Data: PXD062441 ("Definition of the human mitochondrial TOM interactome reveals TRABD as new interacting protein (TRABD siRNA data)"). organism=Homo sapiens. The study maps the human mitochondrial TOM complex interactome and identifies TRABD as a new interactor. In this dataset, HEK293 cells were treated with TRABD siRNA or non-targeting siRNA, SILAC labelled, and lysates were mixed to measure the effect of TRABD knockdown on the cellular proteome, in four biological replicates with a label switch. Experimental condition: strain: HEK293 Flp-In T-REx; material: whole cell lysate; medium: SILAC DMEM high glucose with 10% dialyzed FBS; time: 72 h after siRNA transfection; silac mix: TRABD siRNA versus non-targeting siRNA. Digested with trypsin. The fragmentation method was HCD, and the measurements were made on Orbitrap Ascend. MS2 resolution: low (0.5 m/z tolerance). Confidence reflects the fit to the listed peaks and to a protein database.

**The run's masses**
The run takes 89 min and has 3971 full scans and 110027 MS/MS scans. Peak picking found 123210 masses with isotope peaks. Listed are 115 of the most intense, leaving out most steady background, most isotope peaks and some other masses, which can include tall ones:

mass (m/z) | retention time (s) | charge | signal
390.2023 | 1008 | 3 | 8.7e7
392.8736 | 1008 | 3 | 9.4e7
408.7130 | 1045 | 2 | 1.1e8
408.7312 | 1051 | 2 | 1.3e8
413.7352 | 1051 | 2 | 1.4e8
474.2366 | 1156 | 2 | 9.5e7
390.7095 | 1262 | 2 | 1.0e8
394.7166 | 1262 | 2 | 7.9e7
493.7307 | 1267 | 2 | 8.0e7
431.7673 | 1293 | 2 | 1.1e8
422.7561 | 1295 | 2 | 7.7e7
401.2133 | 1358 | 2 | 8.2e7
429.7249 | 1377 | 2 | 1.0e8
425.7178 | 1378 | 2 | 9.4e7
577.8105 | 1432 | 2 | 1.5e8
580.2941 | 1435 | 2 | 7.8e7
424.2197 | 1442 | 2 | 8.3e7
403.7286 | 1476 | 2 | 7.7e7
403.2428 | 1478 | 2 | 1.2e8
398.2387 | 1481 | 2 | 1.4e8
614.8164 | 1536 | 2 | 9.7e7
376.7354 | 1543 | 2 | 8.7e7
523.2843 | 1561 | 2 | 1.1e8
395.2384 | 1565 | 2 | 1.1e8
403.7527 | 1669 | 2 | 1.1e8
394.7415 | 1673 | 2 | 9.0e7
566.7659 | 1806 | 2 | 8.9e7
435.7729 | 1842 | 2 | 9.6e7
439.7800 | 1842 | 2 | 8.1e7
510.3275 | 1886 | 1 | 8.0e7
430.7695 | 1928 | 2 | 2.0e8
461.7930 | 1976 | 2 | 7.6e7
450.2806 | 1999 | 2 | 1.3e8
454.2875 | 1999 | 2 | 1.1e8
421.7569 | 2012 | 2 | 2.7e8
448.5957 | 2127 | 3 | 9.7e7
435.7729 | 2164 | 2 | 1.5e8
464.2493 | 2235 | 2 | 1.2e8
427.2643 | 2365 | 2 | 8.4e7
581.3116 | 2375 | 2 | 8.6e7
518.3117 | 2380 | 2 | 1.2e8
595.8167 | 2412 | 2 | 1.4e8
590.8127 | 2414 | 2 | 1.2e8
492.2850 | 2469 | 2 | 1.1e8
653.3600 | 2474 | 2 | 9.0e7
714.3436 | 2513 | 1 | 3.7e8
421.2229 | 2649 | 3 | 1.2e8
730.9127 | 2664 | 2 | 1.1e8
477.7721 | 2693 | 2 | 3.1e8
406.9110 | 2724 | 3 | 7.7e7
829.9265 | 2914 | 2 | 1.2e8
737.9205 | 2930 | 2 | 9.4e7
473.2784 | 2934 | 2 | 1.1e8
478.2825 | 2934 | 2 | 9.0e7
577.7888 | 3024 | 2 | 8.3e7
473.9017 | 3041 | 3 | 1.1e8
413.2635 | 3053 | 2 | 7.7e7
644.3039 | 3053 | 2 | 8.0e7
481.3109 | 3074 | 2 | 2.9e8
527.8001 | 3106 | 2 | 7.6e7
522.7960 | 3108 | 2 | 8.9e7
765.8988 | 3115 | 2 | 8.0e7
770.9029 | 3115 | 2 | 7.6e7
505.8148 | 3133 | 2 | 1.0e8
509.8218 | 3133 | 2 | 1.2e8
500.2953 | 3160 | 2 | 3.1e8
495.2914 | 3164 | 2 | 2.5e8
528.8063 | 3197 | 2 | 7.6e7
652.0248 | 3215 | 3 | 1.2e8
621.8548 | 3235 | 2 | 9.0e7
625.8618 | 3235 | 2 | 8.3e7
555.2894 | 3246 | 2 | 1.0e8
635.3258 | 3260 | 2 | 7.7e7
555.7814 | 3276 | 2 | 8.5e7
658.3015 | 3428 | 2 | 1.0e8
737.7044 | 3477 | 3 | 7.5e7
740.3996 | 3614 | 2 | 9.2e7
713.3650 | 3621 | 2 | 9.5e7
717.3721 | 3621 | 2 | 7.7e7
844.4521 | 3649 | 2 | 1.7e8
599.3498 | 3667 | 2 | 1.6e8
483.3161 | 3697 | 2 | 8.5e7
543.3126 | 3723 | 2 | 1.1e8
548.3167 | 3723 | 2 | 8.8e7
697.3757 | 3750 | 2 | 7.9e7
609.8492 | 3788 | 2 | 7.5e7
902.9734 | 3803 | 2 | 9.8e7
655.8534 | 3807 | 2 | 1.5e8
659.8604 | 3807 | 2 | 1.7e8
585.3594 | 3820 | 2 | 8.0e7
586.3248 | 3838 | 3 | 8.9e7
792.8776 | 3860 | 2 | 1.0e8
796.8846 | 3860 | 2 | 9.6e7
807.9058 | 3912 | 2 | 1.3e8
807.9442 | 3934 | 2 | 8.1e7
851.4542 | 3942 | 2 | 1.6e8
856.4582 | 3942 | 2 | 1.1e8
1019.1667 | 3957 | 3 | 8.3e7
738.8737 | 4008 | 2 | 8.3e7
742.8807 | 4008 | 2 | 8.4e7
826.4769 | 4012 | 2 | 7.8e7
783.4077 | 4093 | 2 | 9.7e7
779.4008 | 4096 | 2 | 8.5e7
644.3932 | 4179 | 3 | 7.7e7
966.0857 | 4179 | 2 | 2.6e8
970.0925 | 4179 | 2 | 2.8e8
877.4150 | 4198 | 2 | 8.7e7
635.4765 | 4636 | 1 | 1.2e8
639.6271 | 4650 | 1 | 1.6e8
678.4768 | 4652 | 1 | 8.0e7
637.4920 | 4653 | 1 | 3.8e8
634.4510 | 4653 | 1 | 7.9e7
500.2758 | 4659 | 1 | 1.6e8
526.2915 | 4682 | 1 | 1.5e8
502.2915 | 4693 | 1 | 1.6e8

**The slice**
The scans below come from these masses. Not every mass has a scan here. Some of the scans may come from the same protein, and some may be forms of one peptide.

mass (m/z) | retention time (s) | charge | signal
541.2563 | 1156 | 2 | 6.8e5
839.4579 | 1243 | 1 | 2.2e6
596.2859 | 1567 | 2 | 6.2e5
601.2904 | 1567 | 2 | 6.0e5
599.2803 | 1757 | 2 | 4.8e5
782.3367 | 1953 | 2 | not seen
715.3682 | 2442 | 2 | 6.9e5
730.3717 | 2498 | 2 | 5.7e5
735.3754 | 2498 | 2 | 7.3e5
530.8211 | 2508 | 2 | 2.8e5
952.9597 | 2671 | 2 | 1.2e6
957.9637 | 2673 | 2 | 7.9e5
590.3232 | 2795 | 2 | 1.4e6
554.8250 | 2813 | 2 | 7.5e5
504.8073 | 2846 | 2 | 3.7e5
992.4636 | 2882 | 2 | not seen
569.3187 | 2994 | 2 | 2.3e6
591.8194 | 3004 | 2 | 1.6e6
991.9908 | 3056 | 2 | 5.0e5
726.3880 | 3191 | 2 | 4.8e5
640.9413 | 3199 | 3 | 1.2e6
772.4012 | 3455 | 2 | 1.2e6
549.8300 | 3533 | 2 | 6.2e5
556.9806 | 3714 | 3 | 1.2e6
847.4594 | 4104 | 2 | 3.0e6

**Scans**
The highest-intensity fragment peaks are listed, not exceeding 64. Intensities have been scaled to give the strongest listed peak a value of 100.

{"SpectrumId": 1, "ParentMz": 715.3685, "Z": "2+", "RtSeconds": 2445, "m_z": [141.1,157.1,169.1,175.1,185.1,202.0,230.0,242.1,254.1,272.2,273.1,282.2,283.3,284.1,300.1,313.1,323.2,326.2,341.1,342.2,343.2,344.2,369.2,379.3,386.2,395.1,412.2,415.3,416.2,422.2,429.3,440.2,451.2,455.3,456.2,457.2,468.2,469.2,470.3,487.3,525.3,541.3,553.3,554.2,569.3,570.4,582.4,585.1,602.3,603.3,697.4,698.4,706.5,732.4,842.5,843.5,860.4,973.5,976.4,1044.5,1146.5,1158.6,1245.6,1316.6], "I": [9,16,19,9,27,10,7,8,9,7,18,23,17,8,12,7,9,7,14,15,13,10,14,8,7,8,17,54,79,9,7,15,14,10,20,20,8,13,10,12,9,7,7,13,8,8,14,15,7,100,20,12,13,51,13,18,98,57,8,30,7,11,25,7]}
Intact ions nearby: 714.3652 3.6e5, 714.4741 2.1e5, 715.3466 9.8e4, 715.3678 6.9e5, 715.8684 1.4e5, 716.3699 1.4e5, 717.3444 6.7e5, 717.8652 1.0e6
Putative peptide: LASNALQEPSSFR[Label:13C(6)15N(4)]
Posterior probability: 0.99
Other contenders: nothing close
From: 3'-5' RNA helicase YTHDC2 (YTHDC2, Q9H6S0)
Assigned peaks: 157.1 -> a2+, 185.1 -> y1+ or b2+, 254.1 -> b3-H2O+, 272.2 -> b3+, 369.2 -> b4-NH3+, 386.2 -> b4+, 429.3 -> a5+, 440.2 -> b5-NH3+, 457.2 -> b5+, 487.3 -> y8++, 553.3 -> b6-NH3+, 570.4 -> b6+, 603.3 -> y5+, 698.4 -> b7+, 706.5 -> p-H2O++, 732.4 -> y6+, 860.4 -> y7+, 973.5 -> y8+, 1044.5 -> y9+, 1158.6 -> y10+, 1245.6 -> y11+ or b12+, 1316.6 -> y12+

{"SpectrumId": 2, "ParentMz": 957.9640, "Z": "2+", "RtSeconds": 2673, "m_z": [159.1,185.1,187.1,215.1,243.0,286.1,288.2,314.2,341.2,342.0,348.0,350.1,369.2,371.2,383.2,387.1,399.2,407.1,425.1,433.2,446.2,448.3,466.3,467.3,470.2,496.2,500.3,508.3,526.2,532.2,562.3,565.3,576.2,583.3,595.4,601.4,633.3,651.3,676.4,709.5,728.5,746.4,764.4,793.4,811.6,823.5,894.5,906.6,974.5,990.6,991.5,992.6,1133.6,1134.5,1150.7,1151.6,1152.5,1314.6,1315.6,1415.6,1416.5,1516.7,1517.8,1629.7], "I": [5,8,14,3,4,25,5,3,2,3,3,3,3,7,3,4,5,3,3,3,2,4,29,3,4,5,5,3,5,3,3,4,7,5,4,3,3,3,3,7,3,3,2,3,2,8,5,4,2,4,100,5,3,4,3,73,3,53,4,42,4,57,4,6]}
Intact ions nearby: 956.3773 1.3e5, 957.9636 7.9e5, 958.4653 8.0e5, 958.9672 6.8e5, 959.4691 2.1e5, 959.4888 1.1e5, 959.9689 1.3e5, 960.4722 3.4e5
Putative peptide: GEVITTYC[Carbamidomethyl]PANNEPIAR[Label:13C(6)15N(4)]
Posterior probability: 0.99
Other contenders: nothing close
From: Alpha-aminoadipic semialdehyde dehydrogenase (ALDH7A1, P49419)
Assigned peaks: 159.1 -> a2+, 185.1 -> y1+, 187.1 -> b2+, 286.1 -> b3+, 369.2 -> y3+, 371.2 -> a4+, 399.2 -> b4+, 466.3 -> y4+, 467.3 -> y4+ 13C, 500.3 -> b5+, 583.3 -> b6-H2O+, 595.4 -> y5+, 601.4 -> b6+, 709.5 -> y6+, 746.4 -> b7-H2O+, 764.4 -> b7+, 823.5 -> y7+, 894.5 -> y8+, 974.5 -> y9-NH3+, 991.5 -> y9+, 992.6 -> y9+ 13C, 1133.6 -> y10-H2O+, 1134.5 -> y10-NH3+, 1151.6 -> y10+, 1152.5 -> y10+ 13C, 1314.6 -> y11+, 1315.6 -> y11+ 13C, 1415.6 -> y12+, 1416.5 -> y12+ 13C, 1516.7 -> y13+, 1517.8 -> y13+ 13C, 1629.7 -> y14+

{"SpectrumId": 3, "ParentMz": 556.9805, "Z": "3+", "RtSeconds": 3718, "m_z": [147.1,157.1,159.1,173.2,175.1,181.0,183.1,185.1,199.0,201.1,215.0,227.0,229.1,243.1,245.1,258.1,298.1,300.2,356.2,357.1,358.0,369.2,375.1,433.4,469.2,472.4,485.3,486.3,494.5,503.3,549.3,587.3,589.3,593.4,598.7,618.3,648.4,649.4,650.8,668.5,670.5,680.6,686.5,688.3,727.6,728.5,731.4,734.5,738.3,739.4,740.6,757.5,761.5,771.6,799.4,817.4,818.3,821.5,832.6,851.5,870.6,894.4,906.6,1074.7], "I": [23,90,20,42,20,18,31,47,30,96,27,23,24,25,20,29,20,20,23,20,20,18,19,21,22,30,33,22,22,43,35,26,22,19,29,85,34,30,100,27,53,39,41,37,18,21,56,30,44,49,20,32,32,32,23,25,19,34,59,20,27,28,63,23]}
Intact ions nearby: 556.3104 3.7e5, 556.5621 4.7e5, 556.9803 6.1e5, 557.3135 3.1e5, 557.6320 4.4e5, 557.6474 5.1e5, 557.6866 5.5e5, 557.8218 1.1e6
Putative peptide: SPIAPEELALVHNLR[Label:13C(6)15N(4)]
Posterior probability: 0.99
Other contenders: nothing close
From: Small ribosomal subunit protein mS29 (DAP3, P51398)
Assigned peaks: 157.1 -> a2+, 185.1 -> y1+ or b2+, 298.1 -> b3+ or y2+, 369.2 -> b4+, 549.3 -> y4+, 593.4 -> y10-H2O++, 648.4 -> y5+, 650.8 -> y11++, 686.5 -> y12++ or b13++, 761.5 -> y6+, 832.6 -> y7+, 1074.7 -> y9+

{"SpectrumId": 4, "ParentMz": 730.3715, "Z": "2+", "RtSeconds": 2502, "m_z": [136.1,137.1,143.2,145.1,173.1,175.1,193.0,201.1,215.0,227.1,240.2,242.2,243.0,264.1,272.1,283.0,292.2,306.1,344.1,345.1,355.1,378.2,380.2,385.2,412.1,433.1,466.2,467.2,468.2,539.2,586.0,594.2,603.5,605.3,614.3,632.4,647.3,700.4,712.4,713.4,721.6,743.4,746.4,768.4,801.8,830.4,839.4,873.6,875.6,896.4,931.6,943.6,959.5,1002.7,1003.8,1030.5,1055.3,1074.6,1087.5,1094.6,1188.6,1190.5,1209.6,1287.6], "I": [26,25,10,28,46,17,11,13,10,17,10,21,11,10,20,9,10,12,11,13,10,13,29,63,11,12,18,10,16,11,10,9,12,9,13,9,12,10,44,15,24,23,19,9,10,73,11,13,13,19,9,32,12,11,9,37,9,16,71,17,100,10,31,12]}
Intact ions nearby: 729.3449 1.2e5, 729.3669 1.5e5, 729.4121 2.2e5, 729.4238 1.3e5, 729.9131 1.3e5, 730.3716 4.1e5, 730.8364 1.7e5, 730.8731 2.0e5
Putative peptide: TAVTGSLSENDPLR
Posterior probability: 0.99
Other contenders: nothing close
From: Neuroguidin (NGDN, Q8NEJ9)
Assigned peaks: 145.1 -> a2+, 173.1 -> b2+, 175.1 -> y1+, 272.1 -> b3+, 355.1 -> b4-H2O+, 385.2 -> y3+, 412.1 -> b5-H2O+, 614.3 -> y5+, 721.6 -> p-H2O++, 743.4 -> y6+, 830.4 -> y7+, 943.6 -> y8+, 1030.5 -> y9+, 1087.5 -> y10+, 1188.6 -> y11+, 1287.6 -> y12+

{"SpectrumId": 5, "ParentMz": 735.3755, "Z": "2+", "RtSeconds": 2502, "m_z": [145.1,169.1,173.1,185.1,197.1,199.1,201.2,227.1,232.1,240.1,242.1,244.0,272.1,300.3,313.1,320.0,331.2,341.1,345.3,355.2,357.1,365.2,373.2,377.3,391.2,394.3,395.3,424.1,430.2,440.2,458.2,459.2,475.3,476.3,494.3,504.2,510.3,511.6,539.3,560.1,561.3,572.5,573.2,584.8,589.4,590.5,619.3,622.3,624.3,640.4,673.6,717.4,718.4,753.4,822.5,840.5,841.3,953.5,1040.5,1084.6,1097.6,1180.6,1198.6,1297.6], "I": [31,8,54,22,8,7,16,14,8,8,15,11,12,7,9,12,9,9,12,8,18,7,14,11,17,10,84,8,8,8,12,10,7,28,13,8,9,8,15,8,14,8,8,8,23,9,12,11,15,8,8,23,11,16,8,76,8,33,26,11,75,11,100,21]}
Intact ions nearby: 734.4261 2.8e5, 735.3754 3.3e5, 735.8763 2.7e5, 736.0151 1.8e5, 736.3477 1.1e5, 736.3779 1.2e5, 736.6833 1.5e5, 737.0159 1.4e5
Compared with scan 4, the neutral mass is about 10.01 Da heavier. The peaks in common include that scan's b2+ and b3+. Shifted by that mass: that scan's y1+ to 185.1, y3+ to 395.3, y5+ to 624.3, y6+ to 753.4, y7+ to 840.5.
Putative peptide: TAVTGSLSENDPLR[Label:13C(6)15N(4)]
Posterior probability: 0.99
Other contenders: nothing close
From: Neuroguidin (NGDN, Q8NEJ9)
Assigned peaks: 145.1 -> a2+, 173.1 -> b2+, 185.1 -> y1+, 244.0 -> a3+, 272.1 -> b3+, 345.3 -> a4+, 355.2 -> b4-H2O+, 373.2 -> b4+, 377.3 -> y3-H2O+, 395.3 -> y3+, 430.2 -> b5+, 510.3 -> y4+, 624.3 -> y5+, 640.4 -> y12-H2O++, 717.4 -> b8+, 718.4 -> b8+ 13C, 753.4 -> y6+, 822.5 -> y7-H2O+, 840.5 -> y7+, 841.3 -> y7+ 13C, 953.5 -> y8+, 1040.5 -> y9+, 1097.6 -> y10+, 1180.6 -> y11-H2O+, 1198.6 -> y11+, 1297.6 -> y12+

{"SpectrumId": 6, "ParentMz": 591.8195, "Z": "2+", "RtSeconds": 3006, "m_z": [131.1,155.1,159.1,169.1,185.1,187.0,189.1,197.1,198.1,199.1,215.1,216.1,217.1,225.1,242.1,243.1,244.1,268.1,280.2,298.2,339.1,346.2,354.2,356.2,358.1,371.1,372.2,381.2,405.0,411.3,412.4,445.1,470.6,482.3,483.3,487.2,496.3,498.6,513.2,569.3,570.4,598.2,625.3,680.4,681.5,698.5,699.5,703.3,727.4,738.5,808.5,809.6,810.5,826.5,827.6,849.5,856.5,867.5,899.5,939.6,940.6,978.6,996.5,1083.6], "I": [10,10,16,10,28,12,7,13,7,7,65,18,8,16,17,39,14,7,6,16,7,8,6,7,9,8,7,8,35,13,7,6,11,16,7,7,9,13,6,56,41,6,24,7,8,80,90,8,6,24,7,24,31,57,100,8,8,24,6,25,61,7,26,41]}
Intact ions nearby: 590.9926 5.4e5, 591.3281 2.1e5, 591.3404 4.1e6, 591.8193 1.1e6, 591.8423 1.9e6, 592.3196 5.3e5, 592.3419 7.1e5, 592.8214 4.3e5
Putative peptide: VSEEIEDIIK[Label:13C(6)15N(2)]
Posterior probability: 0.99
Other contenders: nothing close
From: Gamma-glutamylcyclotransferase (GGCT, O75223)
Assigned peaks: 155.1 -> y1+, 159.1 -> a2+, 169.1 -> b2-H2O+, 187.0 -> b2+, 268.1 -> y2+, 298.2 -> b3-H2O+, 381.2 -> y3+, 445.1 -> b4+, 496.3 -> y4+, 625.3 -> y5+, 738.5 -> y6+, 849.5 -> y7-H2O+, 867.5 -> y7+, 978.6 -> y8-H2O+, 996.5 -> y8+, 1083.6 -> y9+

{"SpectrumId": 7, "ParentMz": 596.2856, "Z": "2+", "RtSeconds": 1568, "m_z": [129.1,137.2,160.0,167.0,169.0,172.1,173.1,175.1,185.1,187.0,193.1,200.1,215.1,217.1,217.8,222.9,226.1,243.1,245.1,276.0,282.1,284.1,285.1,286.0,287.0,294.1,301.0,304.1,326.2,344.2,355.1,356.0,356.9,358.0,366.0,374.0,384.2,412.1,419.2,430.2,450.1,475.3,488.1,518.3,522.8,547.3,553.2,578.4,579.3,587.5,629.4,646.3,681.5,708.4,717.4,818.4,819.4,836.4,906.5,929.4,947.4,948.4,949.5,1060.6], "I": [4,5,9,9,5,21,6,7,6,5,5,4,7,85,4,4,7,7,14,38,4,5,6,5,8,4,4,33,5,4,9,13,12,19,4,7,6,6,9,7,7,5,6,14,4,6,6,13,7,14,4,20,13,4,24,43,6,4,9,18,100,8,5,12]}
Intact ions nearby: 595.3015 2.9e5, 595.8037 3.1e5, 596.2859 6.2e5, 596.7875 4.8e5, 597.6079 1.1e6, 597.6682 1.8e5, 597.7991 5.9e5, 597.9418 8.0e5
Putative peptide: MIETAQVDER
Posterior probability: 0.99
Other contenders: nothing close
From: Ras-related protein Rab-21 (RAB21, Q9UL25)
Assigned peaks: 175.1 -> y1+, 217.1 -> a2+, 245.1 -> b2+, 304.1 -> y2+, 374.0 -> b3+, 419.2 -> y3+, 475.3 -> b4+, 518.3 -> y4+, 587.5 -> p-H2O++, 646.3 -> y5+, 717.4 -> y6+, 818.4 -> y7+, 819.4 -> y7+ 13C, 929.4 -> y8-H2O+, 947.4 -> y8+, 948.4 -> y8+ 13C, 1060.6 -> y9+

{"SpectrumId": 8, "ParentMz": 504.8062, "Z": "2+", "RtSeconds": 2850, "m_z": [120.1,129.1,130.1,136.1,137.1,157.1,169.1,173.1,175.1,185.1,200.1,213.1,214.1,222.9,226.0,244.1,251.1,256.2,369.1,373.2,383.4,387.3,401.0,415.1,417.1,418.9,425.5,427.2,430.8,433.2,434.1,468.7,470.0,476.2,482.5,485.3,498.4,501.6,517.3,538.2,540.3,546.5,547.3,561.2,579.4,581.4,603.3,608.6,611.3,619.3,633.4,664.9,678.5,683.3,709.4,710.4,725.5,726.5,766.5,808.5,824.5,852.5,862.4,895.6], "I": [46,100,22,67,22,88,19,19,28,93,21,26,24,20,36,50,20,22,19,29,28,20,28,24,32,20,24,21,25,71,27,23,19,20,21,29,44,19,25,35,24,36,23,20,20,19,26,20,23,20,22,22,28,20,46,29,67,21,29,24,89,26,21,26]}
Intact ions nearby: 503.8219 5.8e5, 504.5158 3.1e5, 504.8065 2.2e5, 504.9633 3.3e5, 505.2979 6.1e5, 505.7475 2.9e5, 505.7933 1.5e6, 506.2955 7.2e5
Putative peptide: IAVNIALER[Label:13C(6)15N(4)]
Posterior probability: 0.99
Other contenders: nothing close
From: 3'-5' RNA helicase YTHDC2 (YTHDC2, Q9H6S0)
Assigned peaks: 157.1 -> a2+, 185.1 -> y1+ or b2+, 256.2 -> a3+, 427.2 -> y3+, 498.4 -> y4+, 611.3 -> y5+, 678.5 -> b7-NH3+, 725.5 -> y6+, 726.5 -> y6+ 13C, 824.5 -> y7+, 895.6 -> y8+

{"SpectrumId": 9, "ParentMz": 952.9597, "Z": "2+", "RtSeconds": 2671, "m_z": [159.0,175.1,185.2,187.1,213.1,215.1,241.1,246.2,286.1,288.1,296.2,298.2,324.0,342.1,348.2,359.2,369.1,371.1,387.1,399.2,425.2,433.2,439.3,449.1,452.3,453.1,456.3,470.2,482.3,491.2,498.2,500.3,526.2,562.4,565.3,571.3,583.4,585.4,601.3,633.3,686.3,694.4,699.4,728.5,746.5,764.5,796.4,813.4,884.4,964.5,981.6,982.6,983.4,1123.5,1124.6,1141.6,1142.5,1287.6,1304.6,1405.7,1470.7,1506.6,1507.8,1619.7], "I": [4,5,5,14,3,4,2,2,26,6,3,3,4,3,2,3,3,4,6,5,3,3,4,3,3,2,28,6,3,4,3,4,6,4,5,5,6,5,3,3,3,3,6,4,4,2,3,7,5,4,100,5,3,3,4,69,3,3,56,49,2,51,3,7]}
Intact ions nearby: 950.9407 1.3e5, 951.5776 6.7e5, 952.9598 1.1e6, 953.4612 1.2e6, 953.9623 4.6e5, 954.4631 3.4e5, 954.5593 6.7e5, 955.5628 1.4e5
Relative to scan 2, this peptide measures about 10.01 Da lighter. Shared peaks include that scan's b2+, b3+, b4+, b5+, b6+ and b7+. Moved by the same mass: scan 2's y1+ to 175.1, y3+ to 359.2, y4+ to 456.3, y5+ to 585.4, y6+ to 699.4.
Putative peptide: GEVITTYC[Carbamidomethyl]PANNEPIAR
Posterior probability: 0.99
Other contenders: nothing close
From: Alpha-aminoadipic semialdehyde dehydrogenase (ALDH7A1, P49419)
Assigned peaks: 159.0 -> a2+, 175.1 -> y1+, 187.1 -> b2+, 246.2 -> y2+, 286.1 -> b3+, 359.2 -> y3+, 399.2 -> b4+, 439.3 -> y4-NH3+, 456.3 -> y4+, 482.3 -> b5-H2O+, 500.3 -> b5+, 571.3 -> y10++, 583.4 -> b6-H2O+, 585.4 -> y5+, 601.3 -> b6+, 699.4 -> y6+, 746.5 -> b7-H2O+, 764.5 -> b7+, 796.4 -> y7-NH3+, 813.4 -> y7+, 884.4 -> y8+, 964.5 -> y9-NH3+, 981.6 -> y9+, 982.6 -> y9+ 13C, 1123.5 -> y10-H2O+, 1124.6 -> y10-NH3+, 1141.6 -> y10+, 1142.5 -> y10+ 13C, 1287.6 -> y11-NH3+, 1304.6 -> y11+, 1405.7 -> y12+, 1506.6 -> y13+, 1507.8 -> y13+ 13C, 1619.7 -> y14+

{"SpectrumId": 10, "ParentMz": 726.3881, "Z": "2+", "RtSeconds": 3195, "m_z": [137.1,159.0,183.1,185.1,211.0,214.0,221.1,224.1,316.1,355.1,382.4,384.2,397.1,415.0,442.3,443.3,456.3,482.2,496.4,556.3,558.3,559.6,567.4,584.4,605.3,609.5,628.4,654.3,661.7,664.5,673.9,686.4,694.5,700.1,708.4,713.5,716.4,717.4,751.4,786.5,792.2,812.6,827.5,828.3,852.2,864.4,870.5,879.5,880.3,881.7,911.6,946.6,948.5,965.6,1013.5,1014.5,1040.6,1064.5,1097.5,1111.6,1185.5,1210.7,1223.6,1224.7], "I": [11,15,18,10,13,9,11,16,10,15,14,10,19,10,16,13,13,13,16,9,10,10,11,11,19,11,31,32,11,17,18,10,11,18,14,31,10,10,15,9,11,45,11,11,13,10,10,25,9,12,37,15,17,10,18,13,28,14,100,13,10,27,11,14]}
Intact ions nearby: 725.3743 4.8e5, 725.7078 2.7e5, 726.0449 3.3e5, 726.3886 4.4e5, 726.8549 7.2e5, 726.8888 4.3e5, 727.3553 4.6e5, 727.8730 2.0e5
Putative peptide: GSPLGEVVEQGITR[Label:13C(6)15N(4)]
Posterior probability: 0.99
Other contenders: nothing close
From: Small ribosomal subunit protein mS29 (DAP3, P51398)
Assigned peaks: 185.1 -> y1+, 214.0 -> a3+, 224.1 -> b3-H2O+, 355.1 -> b4+, 384.2 -> a5+, 456.3 -> y4+, 567.4 -> y5-NH3+, 584.4 -> y5+, 654.3 -> y12++, 713.5 -> y6+, 717.4 -> p-H2O++, 812.6 -> y7+, 911.6 -> y8+, 1040.6 -> y9+, 1097.5 -> y10+, 1210.7 -> y11+

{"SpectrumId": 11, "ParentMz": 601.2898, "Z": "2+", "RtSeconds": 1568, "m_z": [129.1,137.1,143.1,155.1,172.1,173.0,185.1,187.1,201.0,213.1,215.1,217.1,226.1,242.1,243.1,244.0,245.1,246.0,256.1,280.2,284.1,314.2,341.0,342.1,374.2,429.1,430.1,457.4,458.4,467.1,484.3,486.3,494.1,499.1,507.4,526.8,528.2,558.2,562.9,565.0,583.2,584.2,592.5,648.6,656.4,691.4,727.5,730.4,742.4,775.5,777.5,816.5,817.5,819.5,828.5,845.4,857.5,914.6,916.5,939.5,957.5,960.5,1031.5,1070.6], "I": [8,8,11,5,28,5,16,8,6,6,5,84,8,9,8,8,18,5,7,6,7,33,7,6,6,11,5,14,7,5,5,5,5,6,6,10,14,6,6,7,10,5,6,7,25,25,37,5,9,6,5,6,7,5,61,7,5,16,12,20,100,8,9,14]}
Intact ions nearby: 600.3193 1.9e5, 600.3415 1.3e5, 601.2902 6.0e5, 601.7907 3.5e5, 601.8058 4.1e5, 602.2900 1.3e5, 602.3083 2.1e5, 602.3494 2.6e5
Relative to scan 7, the neutral mass is about 10.01 Da heavier. Recurring here: that scan's b2+ and b3+. Moved by the same mass: that scan's y1+ to 185.1, y2+ to 314.2, y3+ to 429.1, y4+ to 528.2, y5+ to 656.4.
Putative peptide: MIETAQVDER[Label:13C(6)15N(4)]
Posterior probability: 0.99
Other contenders: nothing close
From: Ras-related protein Rab-21 (RAB21, Q9UL25)
Assigned peaks: 185.1 -> y1+, 217.1 -> a2+, 245.1 -> b2+, 314.2 -> y2+, 374.2 -> b3+, 429.1 -> y3+, 526.8 -> y9-H2O++, 528.2 -> y4+, 656.4 -> y5+, 727.5 -> y6+, 828.5 -> y7+, 939.5 -> y8-H2O+, 957.5 -> y8+, 1070.6 -> y9+

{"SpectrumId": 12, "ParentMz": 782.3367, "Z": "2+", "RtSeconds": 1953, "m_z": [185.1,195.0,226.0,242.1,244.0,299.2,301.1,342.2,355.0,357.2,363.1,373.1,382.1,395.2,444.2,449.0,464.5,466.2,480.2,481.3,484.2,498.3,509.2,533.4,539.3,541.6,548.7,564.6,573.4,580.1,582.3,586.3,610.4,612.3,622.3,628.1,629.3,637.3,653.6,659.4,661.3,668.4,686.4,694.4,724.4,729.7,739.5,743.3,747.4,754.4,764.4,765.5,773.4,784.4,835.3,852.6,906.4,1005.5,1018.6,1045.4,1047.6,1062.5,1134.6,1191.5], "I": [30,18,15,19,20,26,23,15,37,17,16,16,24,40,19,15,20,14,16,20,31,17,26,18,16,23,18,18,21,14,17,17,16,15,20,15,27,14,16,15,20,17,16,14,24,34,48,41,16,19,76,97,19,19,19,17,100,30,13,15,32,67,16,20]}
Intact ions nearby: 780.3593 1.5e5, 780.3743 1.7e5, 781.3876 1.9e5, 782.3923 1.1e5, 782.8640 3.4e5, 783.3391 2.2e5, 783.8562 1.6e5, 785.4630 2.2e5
Putative peptide: EENEGVYNGSWGGR[Label:13C(6)15N(4)]
Posterior probability: 0.99
Other contenders: nothing close
From: Alpha-aminoadipic semialdehyde dehydrogenase (ALDH7A1, P49419)
Assigned peaks: 185.1 -> y1+, 242.1 -> y2+ or b2-NH3+, 299.2 -> y3+, 373.1 -> b3+, 484.2 -> b4-H2O+, 612.3 -> y6-NH3+, 629.3 -> y6+, 743.3 -> y7+, 773.4 -> p-H2O++, 906.4 -> y8+, 1005.5 -> y9+, 1062.5 -> y10+, 1191.5 -> y11+

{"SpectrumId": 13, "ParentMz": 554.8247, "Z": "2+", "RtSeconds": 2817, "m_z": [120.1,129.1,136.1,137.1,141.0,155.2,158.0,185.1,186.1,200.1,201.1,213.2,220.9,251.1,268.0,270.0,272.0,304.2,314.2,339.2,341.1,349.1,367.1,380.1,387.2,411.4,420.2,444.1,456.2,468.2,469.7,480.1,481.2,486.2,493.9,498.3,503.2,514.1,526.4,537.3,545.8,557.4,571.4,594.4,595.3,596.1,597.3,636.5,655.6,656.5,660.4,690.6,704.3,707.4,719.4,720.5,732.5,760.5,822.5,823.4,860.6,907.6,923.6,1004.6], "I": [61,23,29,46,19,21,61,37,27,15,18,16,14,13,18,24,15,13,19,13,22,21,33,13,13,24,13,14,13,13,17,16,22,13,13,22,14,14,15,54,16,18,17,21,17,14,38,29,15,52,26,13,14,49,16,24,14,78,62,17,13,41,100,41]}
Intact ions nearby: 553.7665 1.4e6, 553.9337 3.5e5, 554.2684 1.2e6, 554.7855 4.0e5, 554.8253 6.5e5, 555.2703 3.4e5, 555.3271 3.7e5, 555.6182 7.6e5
Putative peptide: NATDAVGIVLK[Label:13C(6)15N(2)]
Posterior probability: 0.99
Other contenders: nothing close
From: Small ribosomal subunit protein mS29 (DAP3, P51398)
Assigned peaks: 137.1 -> y1-H2O+, 155.2 -> y1+, 158.0 -> a2+, 186.1 -> b2+, 268.0 -> y2+, 270.0 -> b3-NH3+, 367.1 -> y3+, 456.2 -> b5-NH3+, 537.3 -> y5+, 545.8 -> p-H2O++, 636.5 -> y6+, 707.4 -> y7+, 822.5 -> y8+, 923.6 -> y9+

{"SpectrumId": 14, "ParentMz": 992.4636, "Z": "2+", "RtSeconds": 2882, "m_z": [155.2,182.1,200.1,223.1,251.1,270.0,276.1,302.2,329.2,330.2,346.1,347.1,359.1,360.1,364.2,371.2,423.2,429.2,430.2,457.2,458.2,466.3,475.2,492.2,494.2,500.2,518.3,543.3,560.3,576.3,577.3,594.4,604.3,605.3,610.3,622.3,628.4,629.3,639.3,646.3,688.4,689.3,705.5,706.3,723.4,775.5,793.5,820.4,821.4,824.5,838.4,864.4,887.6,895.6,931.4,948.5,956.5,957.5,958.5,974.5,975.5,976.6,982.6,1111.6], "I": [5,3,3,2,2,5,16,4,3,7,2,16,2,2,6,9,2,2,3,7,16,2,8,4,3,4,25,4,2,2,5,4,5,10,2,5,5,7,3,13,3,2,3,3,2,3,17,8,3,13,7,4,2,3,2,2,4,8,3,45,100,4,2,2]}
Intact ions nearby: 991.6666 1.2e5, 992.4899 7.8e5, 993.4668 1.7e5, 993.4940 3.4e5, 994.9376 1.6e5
Putative peptide: SYLMTNYESAPPSPQYK[Label:13C(6)15N(2)]
Posterior probability: 0.90
Other contenders: nothing close
From: Gamma-glutamylcyclotransferase (GGCT, O75223)
Assigned peaks: 155.2 -> y1+, 223.1 -> a2+, 251.1 -> b2+, 346.1 -> b3-H2O+, 347.1 -> b3-NH3+, 364.2 -> b3+, 429.2 -> y3-NH3+, 543.3 -> y4+, 824.5 -> y7+, 895.6 -> y8+, 974.5 -> a8+, 982.6 -> y9+, 1111.6 -> y10+

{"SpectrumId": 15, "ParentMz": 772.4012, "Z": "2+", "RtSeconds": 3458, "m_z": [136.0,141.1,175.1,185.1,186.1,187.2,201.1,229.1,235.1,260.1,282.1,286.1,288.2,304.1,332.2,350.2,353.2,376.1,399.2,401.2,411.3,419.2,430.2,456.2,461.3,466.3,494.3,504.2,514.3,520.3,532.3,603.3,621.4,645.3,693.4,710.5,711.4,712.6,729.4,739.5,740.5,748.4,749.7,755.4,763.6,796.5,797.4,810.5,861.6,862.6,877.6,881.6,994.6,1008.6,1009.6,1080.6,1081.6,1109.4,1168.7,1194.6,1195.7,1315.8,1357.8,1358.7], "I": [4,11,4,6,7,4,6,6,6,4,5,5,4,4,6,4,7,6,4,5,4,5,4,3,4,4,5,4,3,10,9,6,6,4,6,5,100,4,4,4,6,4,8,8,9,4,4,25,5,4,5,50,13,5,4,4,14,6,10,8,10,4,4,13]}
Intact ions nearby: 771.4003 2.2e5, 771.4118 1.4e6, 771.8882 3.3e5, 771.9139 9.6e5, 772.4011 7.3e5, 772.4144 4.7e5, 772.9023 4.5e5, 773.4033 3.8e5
Putative peptide: IDFSSIAVPGTSSPR[Label:13C(6)15N(4)]
Posterior probability: 0.99
Other contenders: nothing close
From: Protein DDI1 homolog 2 (DDI2, Q5TDH0)
Assigned peaks: 185.1 -> y1+, 201.1 -> a2+, 229.1 -> b2+, 456.2 -> y4+, 532.3 -> b5-H2O+, 693.4 -> y7-H2O+, 711.4 -> y7+, 763.6 -> p-H2O++, 810.5 -> y8+, 881.6 -> y9+, 994.6 -> y10+, 1081.6 -> y11+, 1168.7 -> y12+, 1315.8 -> y13+

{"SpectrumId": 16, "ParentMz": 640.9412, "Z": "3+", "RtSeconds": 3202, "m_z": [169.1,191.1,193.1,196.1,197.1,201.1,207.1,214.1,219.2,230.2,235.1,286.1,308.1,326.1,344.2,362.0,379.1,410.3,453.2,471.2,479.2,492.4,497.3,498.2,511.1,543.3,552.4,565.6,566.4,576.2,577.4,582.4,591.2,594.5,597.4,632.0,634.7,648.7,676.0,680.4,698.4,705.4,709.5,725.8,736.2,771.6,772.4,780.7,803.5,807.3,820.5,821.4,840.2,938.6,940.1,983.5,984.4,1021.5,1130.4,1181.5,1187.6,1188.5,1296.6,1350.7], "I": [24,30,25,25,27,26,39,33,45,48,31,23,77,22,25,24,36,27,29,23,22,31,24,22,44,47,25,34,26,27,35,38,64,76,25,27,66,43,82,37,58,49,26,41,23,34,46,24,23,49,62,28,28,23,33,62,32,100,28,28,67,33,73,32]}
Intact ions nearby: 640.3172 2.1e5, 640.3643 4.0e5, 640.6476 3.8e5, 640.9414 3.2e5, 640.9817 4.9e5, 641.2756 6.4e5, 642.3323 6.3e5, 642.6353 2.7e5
Putative peptide: SGYAFVDC[Carbamidomethyl]PDEHWAMK[Label:13C(6)15N(2)]
Posterior probability: 0.99
Other contenders: nothing close
From: Insulin-like growth factor 2 mRNA-binding protein 1 (IGF2BP1, Q9NZI8)
Assigned peaks: 286.1 -> y2+, 308.1 -> b3+, 379.1 -> b4+, 511.1 -> y8++, 543.3 -> y4+, 591.2 -> y9++, 648.7 -> y10++, 680.4 -> y5+, 698.4 -> y11++, 771.6 -> y12++, 807.3 -> y13++, 1021.5 -> y8+, 1181.5 -> y9+, 1296.6 -> y10+

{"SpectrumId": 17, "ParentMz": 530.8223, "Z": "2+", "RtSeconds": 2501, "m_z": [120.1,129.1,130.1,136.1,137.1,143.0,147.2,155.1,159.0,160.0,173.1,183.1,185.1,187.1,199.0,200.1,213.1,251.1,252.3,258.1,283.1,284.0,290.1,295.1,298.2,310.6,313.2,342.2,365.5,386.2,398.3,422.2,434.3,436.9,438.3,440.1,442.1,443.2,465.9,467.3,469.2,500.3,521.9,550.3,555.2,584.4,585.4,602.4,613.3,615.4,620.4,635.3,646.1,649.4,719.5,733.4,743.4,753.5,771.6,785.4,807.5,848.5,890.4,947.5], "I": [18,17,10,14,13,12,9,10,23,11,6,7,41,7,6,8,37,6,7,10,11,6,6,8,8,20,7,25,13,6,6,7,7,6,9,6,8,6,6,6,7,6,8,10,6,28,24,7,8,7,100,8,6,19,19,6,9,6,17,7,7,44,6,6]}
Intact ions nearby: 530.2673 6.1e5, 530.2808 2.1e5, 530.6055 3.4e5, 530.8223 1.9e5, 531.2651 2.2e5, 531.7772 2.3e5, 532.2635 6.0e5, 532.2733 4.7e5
Putative peptide: LVEVPAAPVR[Label:13C(6)15N(4)]
Posterior probability: 0.99
Other contenders: nothing close
From: Ribosomal oxygenase 1 (RIOX1, Q9H6W3)
Assigned peaks: 185.1 -> y1+ or a2+, 213.1 -> b2+, 342.2 -> b3+, 434.3 -> y4-H2O+, 521.9 -> p-H2O++, 602.4 -> y6-H2O+, 620.4 -> y6+, 719.5 -> y7+, 848.5 -> y8+, 947.5 -> y9+

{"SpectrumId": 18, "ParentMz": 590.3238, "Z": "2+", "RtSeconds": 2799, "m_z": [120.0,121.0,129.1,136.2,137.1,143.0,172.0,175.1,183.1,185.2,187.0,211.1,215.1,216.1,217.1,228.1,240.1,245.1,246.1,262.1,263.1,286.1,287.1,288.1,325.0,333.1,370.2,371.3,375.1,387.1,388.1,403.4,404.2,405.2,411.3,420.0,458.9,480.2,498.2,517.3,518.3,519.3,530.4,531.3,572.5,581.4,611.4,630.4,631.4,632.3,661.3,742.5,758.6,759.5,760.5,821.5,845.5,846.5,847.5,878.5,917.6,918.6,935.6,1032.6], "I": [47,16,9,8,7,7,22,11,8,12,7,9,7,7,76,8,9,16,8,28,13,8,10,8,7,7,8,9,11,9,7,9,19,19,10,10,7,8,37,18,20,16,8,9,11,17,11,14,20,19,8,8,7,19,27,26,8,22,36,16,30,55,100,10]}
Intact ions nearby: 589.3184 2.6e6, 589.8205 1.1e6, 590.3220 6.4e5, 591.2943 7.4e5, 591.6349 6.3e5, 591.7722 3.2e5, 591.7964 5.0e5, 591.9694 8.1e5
Putative peptide: MIGGPILPSER[Label:13C(6)15N(4)]
Posterior probability: 0.99
Other contenders: nothing close
From: Alpha-aminoadipic semialdehyde dehydrogenase (ALDH7A1, P49419)
Assigned peaks: 185.2 -> y1+, 217.1 -> a2+, 245.1 -> b2+, 411.3 -> y7++, 480.2 -> y4-H2O+, 498.2 -> y4+, 581.4 -> p-H2O++, 611.4 -> y5+, 821.5 -> y7+, 878.5 -> y8+, 935.6 -> y9+

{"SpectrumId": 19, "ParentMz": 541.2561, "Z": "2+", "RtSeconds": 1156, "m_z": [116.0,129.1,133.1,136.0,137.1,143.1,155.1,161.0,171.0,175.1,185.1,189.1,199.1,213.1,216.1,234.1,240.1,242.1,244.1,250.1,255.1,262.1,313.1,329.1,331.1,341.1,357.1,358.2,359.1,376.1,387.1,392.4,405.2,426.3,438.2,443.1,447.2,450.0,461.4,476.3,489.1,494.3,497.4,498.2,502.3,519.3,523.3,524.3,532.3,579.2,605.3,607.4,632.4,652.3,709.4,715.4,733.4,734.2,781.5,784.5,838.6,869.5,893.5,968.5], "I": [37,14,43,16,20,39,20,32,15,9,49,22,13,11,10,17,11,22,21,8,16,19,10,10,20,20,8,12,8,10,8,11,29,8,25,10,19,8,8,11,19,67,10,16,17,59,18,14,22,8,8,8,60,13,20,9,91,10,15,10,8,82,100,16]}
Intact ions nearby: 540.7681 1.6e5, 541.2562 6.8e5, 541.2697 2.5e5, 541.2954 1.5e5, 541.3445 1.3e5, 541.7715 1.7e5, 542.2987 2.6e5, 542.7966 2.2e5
Putative peptide: STC[Carbamidomethyl]TINYSK[Label:13C(6)15N(2)]
Posterior probability: 0.99
Other contenders: nothing close
From: Alpha-aminoadipic semialdehyde dehydrogenase (ALDH7A1, P49419)
Assigned peaks: 136.0 -> imm. Y, 137.1 -> y1-H2O+, 155.1 -> y1+, 161.0 -> a2+, 171.0 -> b2-H2O+, 189.1 -> b2+, 242.1 -> y2+, 331.1 -> b3-H2O+, 405.2 -> y3+, 447.2 -> y7++, 502.3 -> y4-NH3+, 519.3 -> y4+, 532.3 -> p-H2O++, 632.4 -> y5+, 715.4 -> y6-H2O+, 733.4 -> y6+, 893.5 -> y7+

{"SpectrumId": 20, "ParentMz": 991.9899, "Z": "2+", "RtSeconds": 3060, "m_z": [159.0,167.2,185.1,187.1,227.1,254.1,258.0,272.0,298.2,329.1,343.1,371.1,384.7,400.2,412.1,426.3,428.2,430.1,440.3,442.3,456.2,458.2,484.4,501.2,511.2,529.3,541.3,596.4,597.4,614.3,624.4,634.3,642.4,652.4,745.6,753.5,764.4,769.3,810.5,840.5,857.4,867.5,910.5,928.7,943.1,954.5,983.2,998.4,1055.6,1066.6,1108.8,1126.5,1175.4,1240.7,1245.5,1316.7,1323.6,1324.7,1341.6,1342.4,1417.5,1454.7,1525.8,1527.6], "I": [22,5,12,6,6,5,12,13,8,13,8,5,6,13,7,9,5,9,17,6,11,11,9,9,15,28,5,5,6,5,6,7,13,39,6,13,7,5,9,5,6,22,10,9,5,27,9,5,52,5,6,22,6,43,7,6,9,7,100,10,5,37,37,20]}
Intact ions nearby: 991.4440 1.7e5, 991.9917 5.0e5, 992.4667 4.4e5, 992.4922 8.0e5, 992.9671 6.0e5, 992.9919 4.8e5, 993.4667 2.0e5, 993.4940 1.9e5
Putative peptide: EAAWAITNATSGGTPEQIR[Label:13C(6)15N(4)]
Posterior probability: 0.99
Other contenders: nothing close
From: Importin subunit alpha-7 (KPNA6, O60684) (or a close relative)
Assigned peaks: 159.0 -> imm. W, 167.2 -> y1-H2O+, 185.1 -> y1+, 254.1 -> b3-H2O+, 272.0 -> b3+, 298.2 -> y2+, 426.3 -> y3+, 430.1 -> a4+, 440.3 -> b4-H2O+, 458.2 -> b4+, 501.2 -> a5+, 511.2 -> b5-H2O+, 529.3 -> b5+, 614.3 -> a6+, 624.4 -> b6-H2O+, 634.3 -> y5-H2O+, 642.4 -> b6+, 652.4 -> y5+, 753.5 -> y6+, 810.5 -> y7+, 840.5 -> b8-NH3+, 857.4 -> b8+, 867.5 -> y8+, 910.5 -> b9-H2O+, 954.5 -> y9+, 983.2 -> p-H2O++, 1055.6 -> y10+, 1126.5 -> y11+, 1240.7 -> y12+, 1341.6 -> y13+, 1454.7 -> y14+, 1525.8 -> y15+

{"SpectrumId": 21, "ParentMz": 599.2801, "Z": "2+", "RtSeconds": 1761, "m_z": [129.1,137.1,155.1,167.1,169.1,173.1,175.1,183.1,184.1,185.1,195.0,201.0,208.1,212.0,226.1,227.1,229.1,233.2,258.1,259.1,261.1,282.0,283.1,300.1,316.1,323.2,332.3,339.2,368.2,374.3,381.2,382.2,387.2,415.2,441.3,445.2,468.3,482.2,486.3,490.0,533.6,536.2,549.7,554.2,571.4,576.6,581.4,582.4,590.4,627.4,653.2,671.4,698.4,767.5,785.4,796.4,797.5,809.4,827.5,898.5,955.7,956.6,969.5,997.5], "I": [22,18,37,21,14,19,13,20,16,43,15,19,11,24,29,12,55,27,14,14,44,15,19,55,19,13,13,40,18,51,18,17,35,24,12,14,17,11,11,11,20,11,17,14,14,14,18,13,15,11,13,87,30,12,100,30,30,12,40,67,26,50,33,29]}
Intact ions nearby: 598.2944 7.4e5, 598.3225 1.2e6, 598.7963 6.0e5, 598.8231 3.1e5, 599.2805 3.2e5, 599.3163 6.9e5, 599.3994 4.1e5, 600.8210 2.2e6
Putative peptide: NNALNPEEMR[Label:13C(6)15N(4)]
Posterior probability: 0.99
Other contenders: nothing close
From: Importin subunit alpha-7 (KPNA6, O60684)
Assigned peaks: 167.1 -> y1-H2O+, 185.1 -> y1+, 201.0 -> a2+, 212.0 -> b2-NH3+, 229.1 -> b2+, 283.1 -> b3-NH3+, 300.1 -> b3+, 316.1 -> y2+, 445.2 -> y3+, 590.4 -> p-H2O++, 671.4 -> y5+, 785.4 -> y6+, 898.5 -> y7+, 969.5 -> y8+

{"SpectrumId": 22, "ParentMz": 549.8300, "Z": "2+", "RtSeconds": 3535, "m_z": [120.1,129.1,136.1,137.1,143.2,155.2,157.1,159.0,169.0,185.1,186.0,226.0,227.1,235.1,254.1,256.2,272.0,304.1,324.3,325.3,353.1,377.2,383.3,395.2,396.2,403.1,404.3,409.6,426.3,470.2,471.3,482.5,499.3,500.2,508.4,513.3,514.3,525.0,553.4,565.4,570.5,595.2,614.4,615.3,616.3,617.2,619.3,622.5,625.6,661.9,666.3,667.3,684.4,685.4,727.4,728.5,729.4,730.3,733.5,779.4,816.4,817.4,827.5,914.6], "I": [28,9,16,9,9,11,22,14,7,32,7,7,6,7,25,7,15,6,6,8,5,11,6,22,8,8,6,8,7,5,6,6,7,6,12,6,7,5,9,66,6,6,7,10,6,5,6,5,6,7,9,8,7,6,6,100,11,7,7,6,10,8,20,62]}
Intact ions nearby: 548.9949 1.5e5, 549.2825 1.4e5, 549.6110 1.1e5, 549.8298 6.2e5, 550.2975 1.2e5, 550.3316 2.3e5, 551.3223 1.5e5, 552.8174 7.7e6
Putative peptide: ALSVYGLPIR[Label:13C(6)15N(4)]
Posterior probability: 0.99
Other contenders: nothing close
From: Ribosomal oxygenase 1 (RIOX1, Q9H6W3)
Assigned peaks: 136.1 -> imm. Y, 157.1 -> a2+, 185.1 -> y1+ or b2+, 254.1 -> b3-H2O+, 272.0 -> b3+, 353.1 -> b4-H2O+, 377.2 -> y3-H2O+, 395.2 -> y3+, 508.4 -> y4+, 514.3 -> y9++, 565.4 -> y5+, 728.5 -> y6+, 729.4 -> y6+ 13C, 827.5 -> y7+, 914.6 -> y8+

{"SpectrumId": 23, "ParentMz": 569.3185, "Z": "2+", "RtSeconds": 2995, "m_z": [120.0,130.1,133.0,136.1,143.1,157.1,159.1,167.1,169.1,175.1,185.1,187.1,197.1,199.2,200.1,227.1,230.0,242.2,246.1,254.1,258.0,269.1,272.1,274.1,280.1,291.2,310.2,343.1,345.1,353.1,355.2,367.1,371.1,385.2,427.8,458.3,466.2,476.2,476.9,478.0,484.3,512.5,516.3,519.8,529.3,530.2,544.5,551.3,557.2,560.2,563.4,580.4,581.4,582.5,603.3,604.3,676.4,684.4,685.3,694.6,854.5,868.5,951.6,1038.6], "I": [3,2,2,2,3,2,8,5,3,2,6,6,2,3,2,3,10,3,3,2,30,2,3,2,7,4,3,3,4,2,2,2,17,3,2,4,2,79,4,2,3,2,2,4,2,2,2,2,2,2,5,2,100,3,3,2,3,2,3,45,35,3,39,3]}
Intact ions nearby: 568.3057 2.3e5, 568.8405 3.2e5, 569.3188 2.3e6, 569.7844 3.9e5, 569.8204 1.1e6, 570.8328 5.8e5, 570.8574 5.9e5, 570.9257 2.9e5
Putative peptide: VSPC[Carbamidomethyl]LPVLSR[Label:13C(6)15N(4)]
Posterior probability: 0.99
Other contenders: nothing close
From: Importin subunit alpha-7 (KPNA6, O60684)
Assigned peaks: 159.1 -> a2+, 167.1 -> y1-H2O+, 169.1 -> b2-H2O+, 185.1 -> y1+, 187.1 -> b2+, 272.1 -> y2+, 291.2 -> y5++, 385.2 -> y3+, 427.8 -> y7++, 476.2 -> y8++, 484.3 -> y4+, 519.8 -> y9++, 529.3 -> a5+, 557.2 -> b5+, 563.4 -> y5-H2O+, 581.4 -> y5+, 582.5 -> y5+ 13C, 676.4 -> y6-H2O+, 694.6 -> y6+, 854.5 -> y7+, 951.6 -> y8+, 1038.6 -> y9+

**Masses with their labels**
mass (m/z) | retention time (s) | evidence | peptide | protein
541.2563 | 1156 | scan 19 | STC[Carbamidomethyl]TINYSK[Label:13C(6)15N(2)] | ALDH7A1
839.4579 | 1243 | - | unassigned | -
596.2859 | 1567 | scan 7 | MIETAQVDER | RAB21
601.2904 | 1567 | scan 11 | MIETAQVDER[Label:13C(6)15N(4)] | RAB21
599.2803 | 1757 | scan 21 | NNALNPEEMR[Label:13C(6)15N(4)] | KPNA6
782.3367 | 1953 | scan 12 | EENEGVYNGSWGGR[Label:13C(6)15N(4)] | ALDH7A1
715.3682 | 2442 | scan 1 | LASNALQEPSSFR[Label:13C(6)15N(4)] | YTHDC2
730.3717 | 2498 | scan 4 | TAVTGSLSENDPLR | NGDN
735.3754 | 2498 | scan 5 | TAVTGSLSENDPLR[Label:13C(6)15N(4)] | NGDN
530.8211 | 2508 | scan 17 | LVEVPAAPVR[Label:13C(6)15N(4)] | RIOX1
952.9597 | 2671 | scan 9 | GEVITTYC[Carbamidomethyl]PANNEPIAR | ALDH7A1
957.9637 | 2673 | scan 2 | GEVITTYC[Carbamidomethyl]PANNEPIAR[Label:13C(6)15N(4)] | ALDH7A1
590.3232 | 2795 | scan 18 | MIGGPILPSER[Label:13C(6)15N(4)] | ALDH7A1
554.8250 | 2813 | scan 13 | NATDAVGIVLK[Label:13C(6)15N(2)] | DAP3
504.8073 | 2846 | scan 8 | IAVNIALER[Label:13C(6)15N(4)] | YTHDC2
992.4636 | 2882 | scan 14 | SYLMTNYESAPPSPQYK[Label:13C(6)15N(2)] | GGCT
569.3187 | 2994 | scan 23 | VSPC[Carbamidomethyl]LPVLSR[Label:13C(6)15N(4)] | KPNA6
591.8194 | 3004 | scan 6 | VSEEIEDIIK[Label:13C(6)15N(2)] | GGCT
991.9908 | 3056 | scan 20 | EAAWAITNATSGGTPEQIR[Label:13C(6)15N(4)] | KPNA6 (or a close relative)
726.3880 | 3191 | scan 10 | GSPLGEVVEQGITR[Label:13C(6)15N(4)] | DAP3
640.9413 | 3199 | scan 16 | SGYAFVDC[Carbamidomethyl]PDEHWAMK[Label:13C(6)15N(2)] | IGF2BP1
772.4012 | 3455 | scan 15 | IDFSSIAVPGTSSPR[Label:13C(6)15N(4)] | DDI2
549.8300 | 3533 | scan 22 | ALSVYGLPIR[Label:13C(6)15N(4)] | RIOX1
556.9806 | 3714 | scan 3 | SPIAPEELALVHNLR[Label:13C(6)15N(4)] | DAP3
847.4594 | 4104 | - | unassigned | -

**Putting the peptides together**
- Scans 1 and 8: 2 peptides of 3'-5' RNA helicase YTHDC2 (YTHDC2, Q9H6S0). These scans cover residues 47-55 and 1069-1081 of its 1430 residues.
- Scans 2, 9, 12, 18 and 19: 4 peptides of Alpha-aminoadipic semialdehyde dehydrogenase (ALDH7A1, P49419). These scans cover residues 49-79, 163-173 and 520-528 of its 539 residues.
- Scans 3, 10 and 13: 3 peptides of Small ribosomal subunit protein mS29 (DAP3, P51398). These scans cover residues 219-232, 235-245 and 280-294 of its 398 residues.
- Scans 6 and 14: 2 peptides of Gamma-glutamylcyclotransferase (GGCT, O75223). These scans cover residues 124-140 and 172-181 of its 188 residues.
- Scans 17 and 22: 2 peptides of Ribosomal oxygenase 1 (RIOX1, Q9H6W3). These scans cover residues 132-141 and 520-529 of its 641 residues.
- Scans 20, 21 and 23: 3 peptides of Importin subunit alpha-7 (KPNA6, O60684). These scans cover residues 19-28, 250-259 and 397-415 of its 536 residues. 1 of the peptides could also come from a close relative.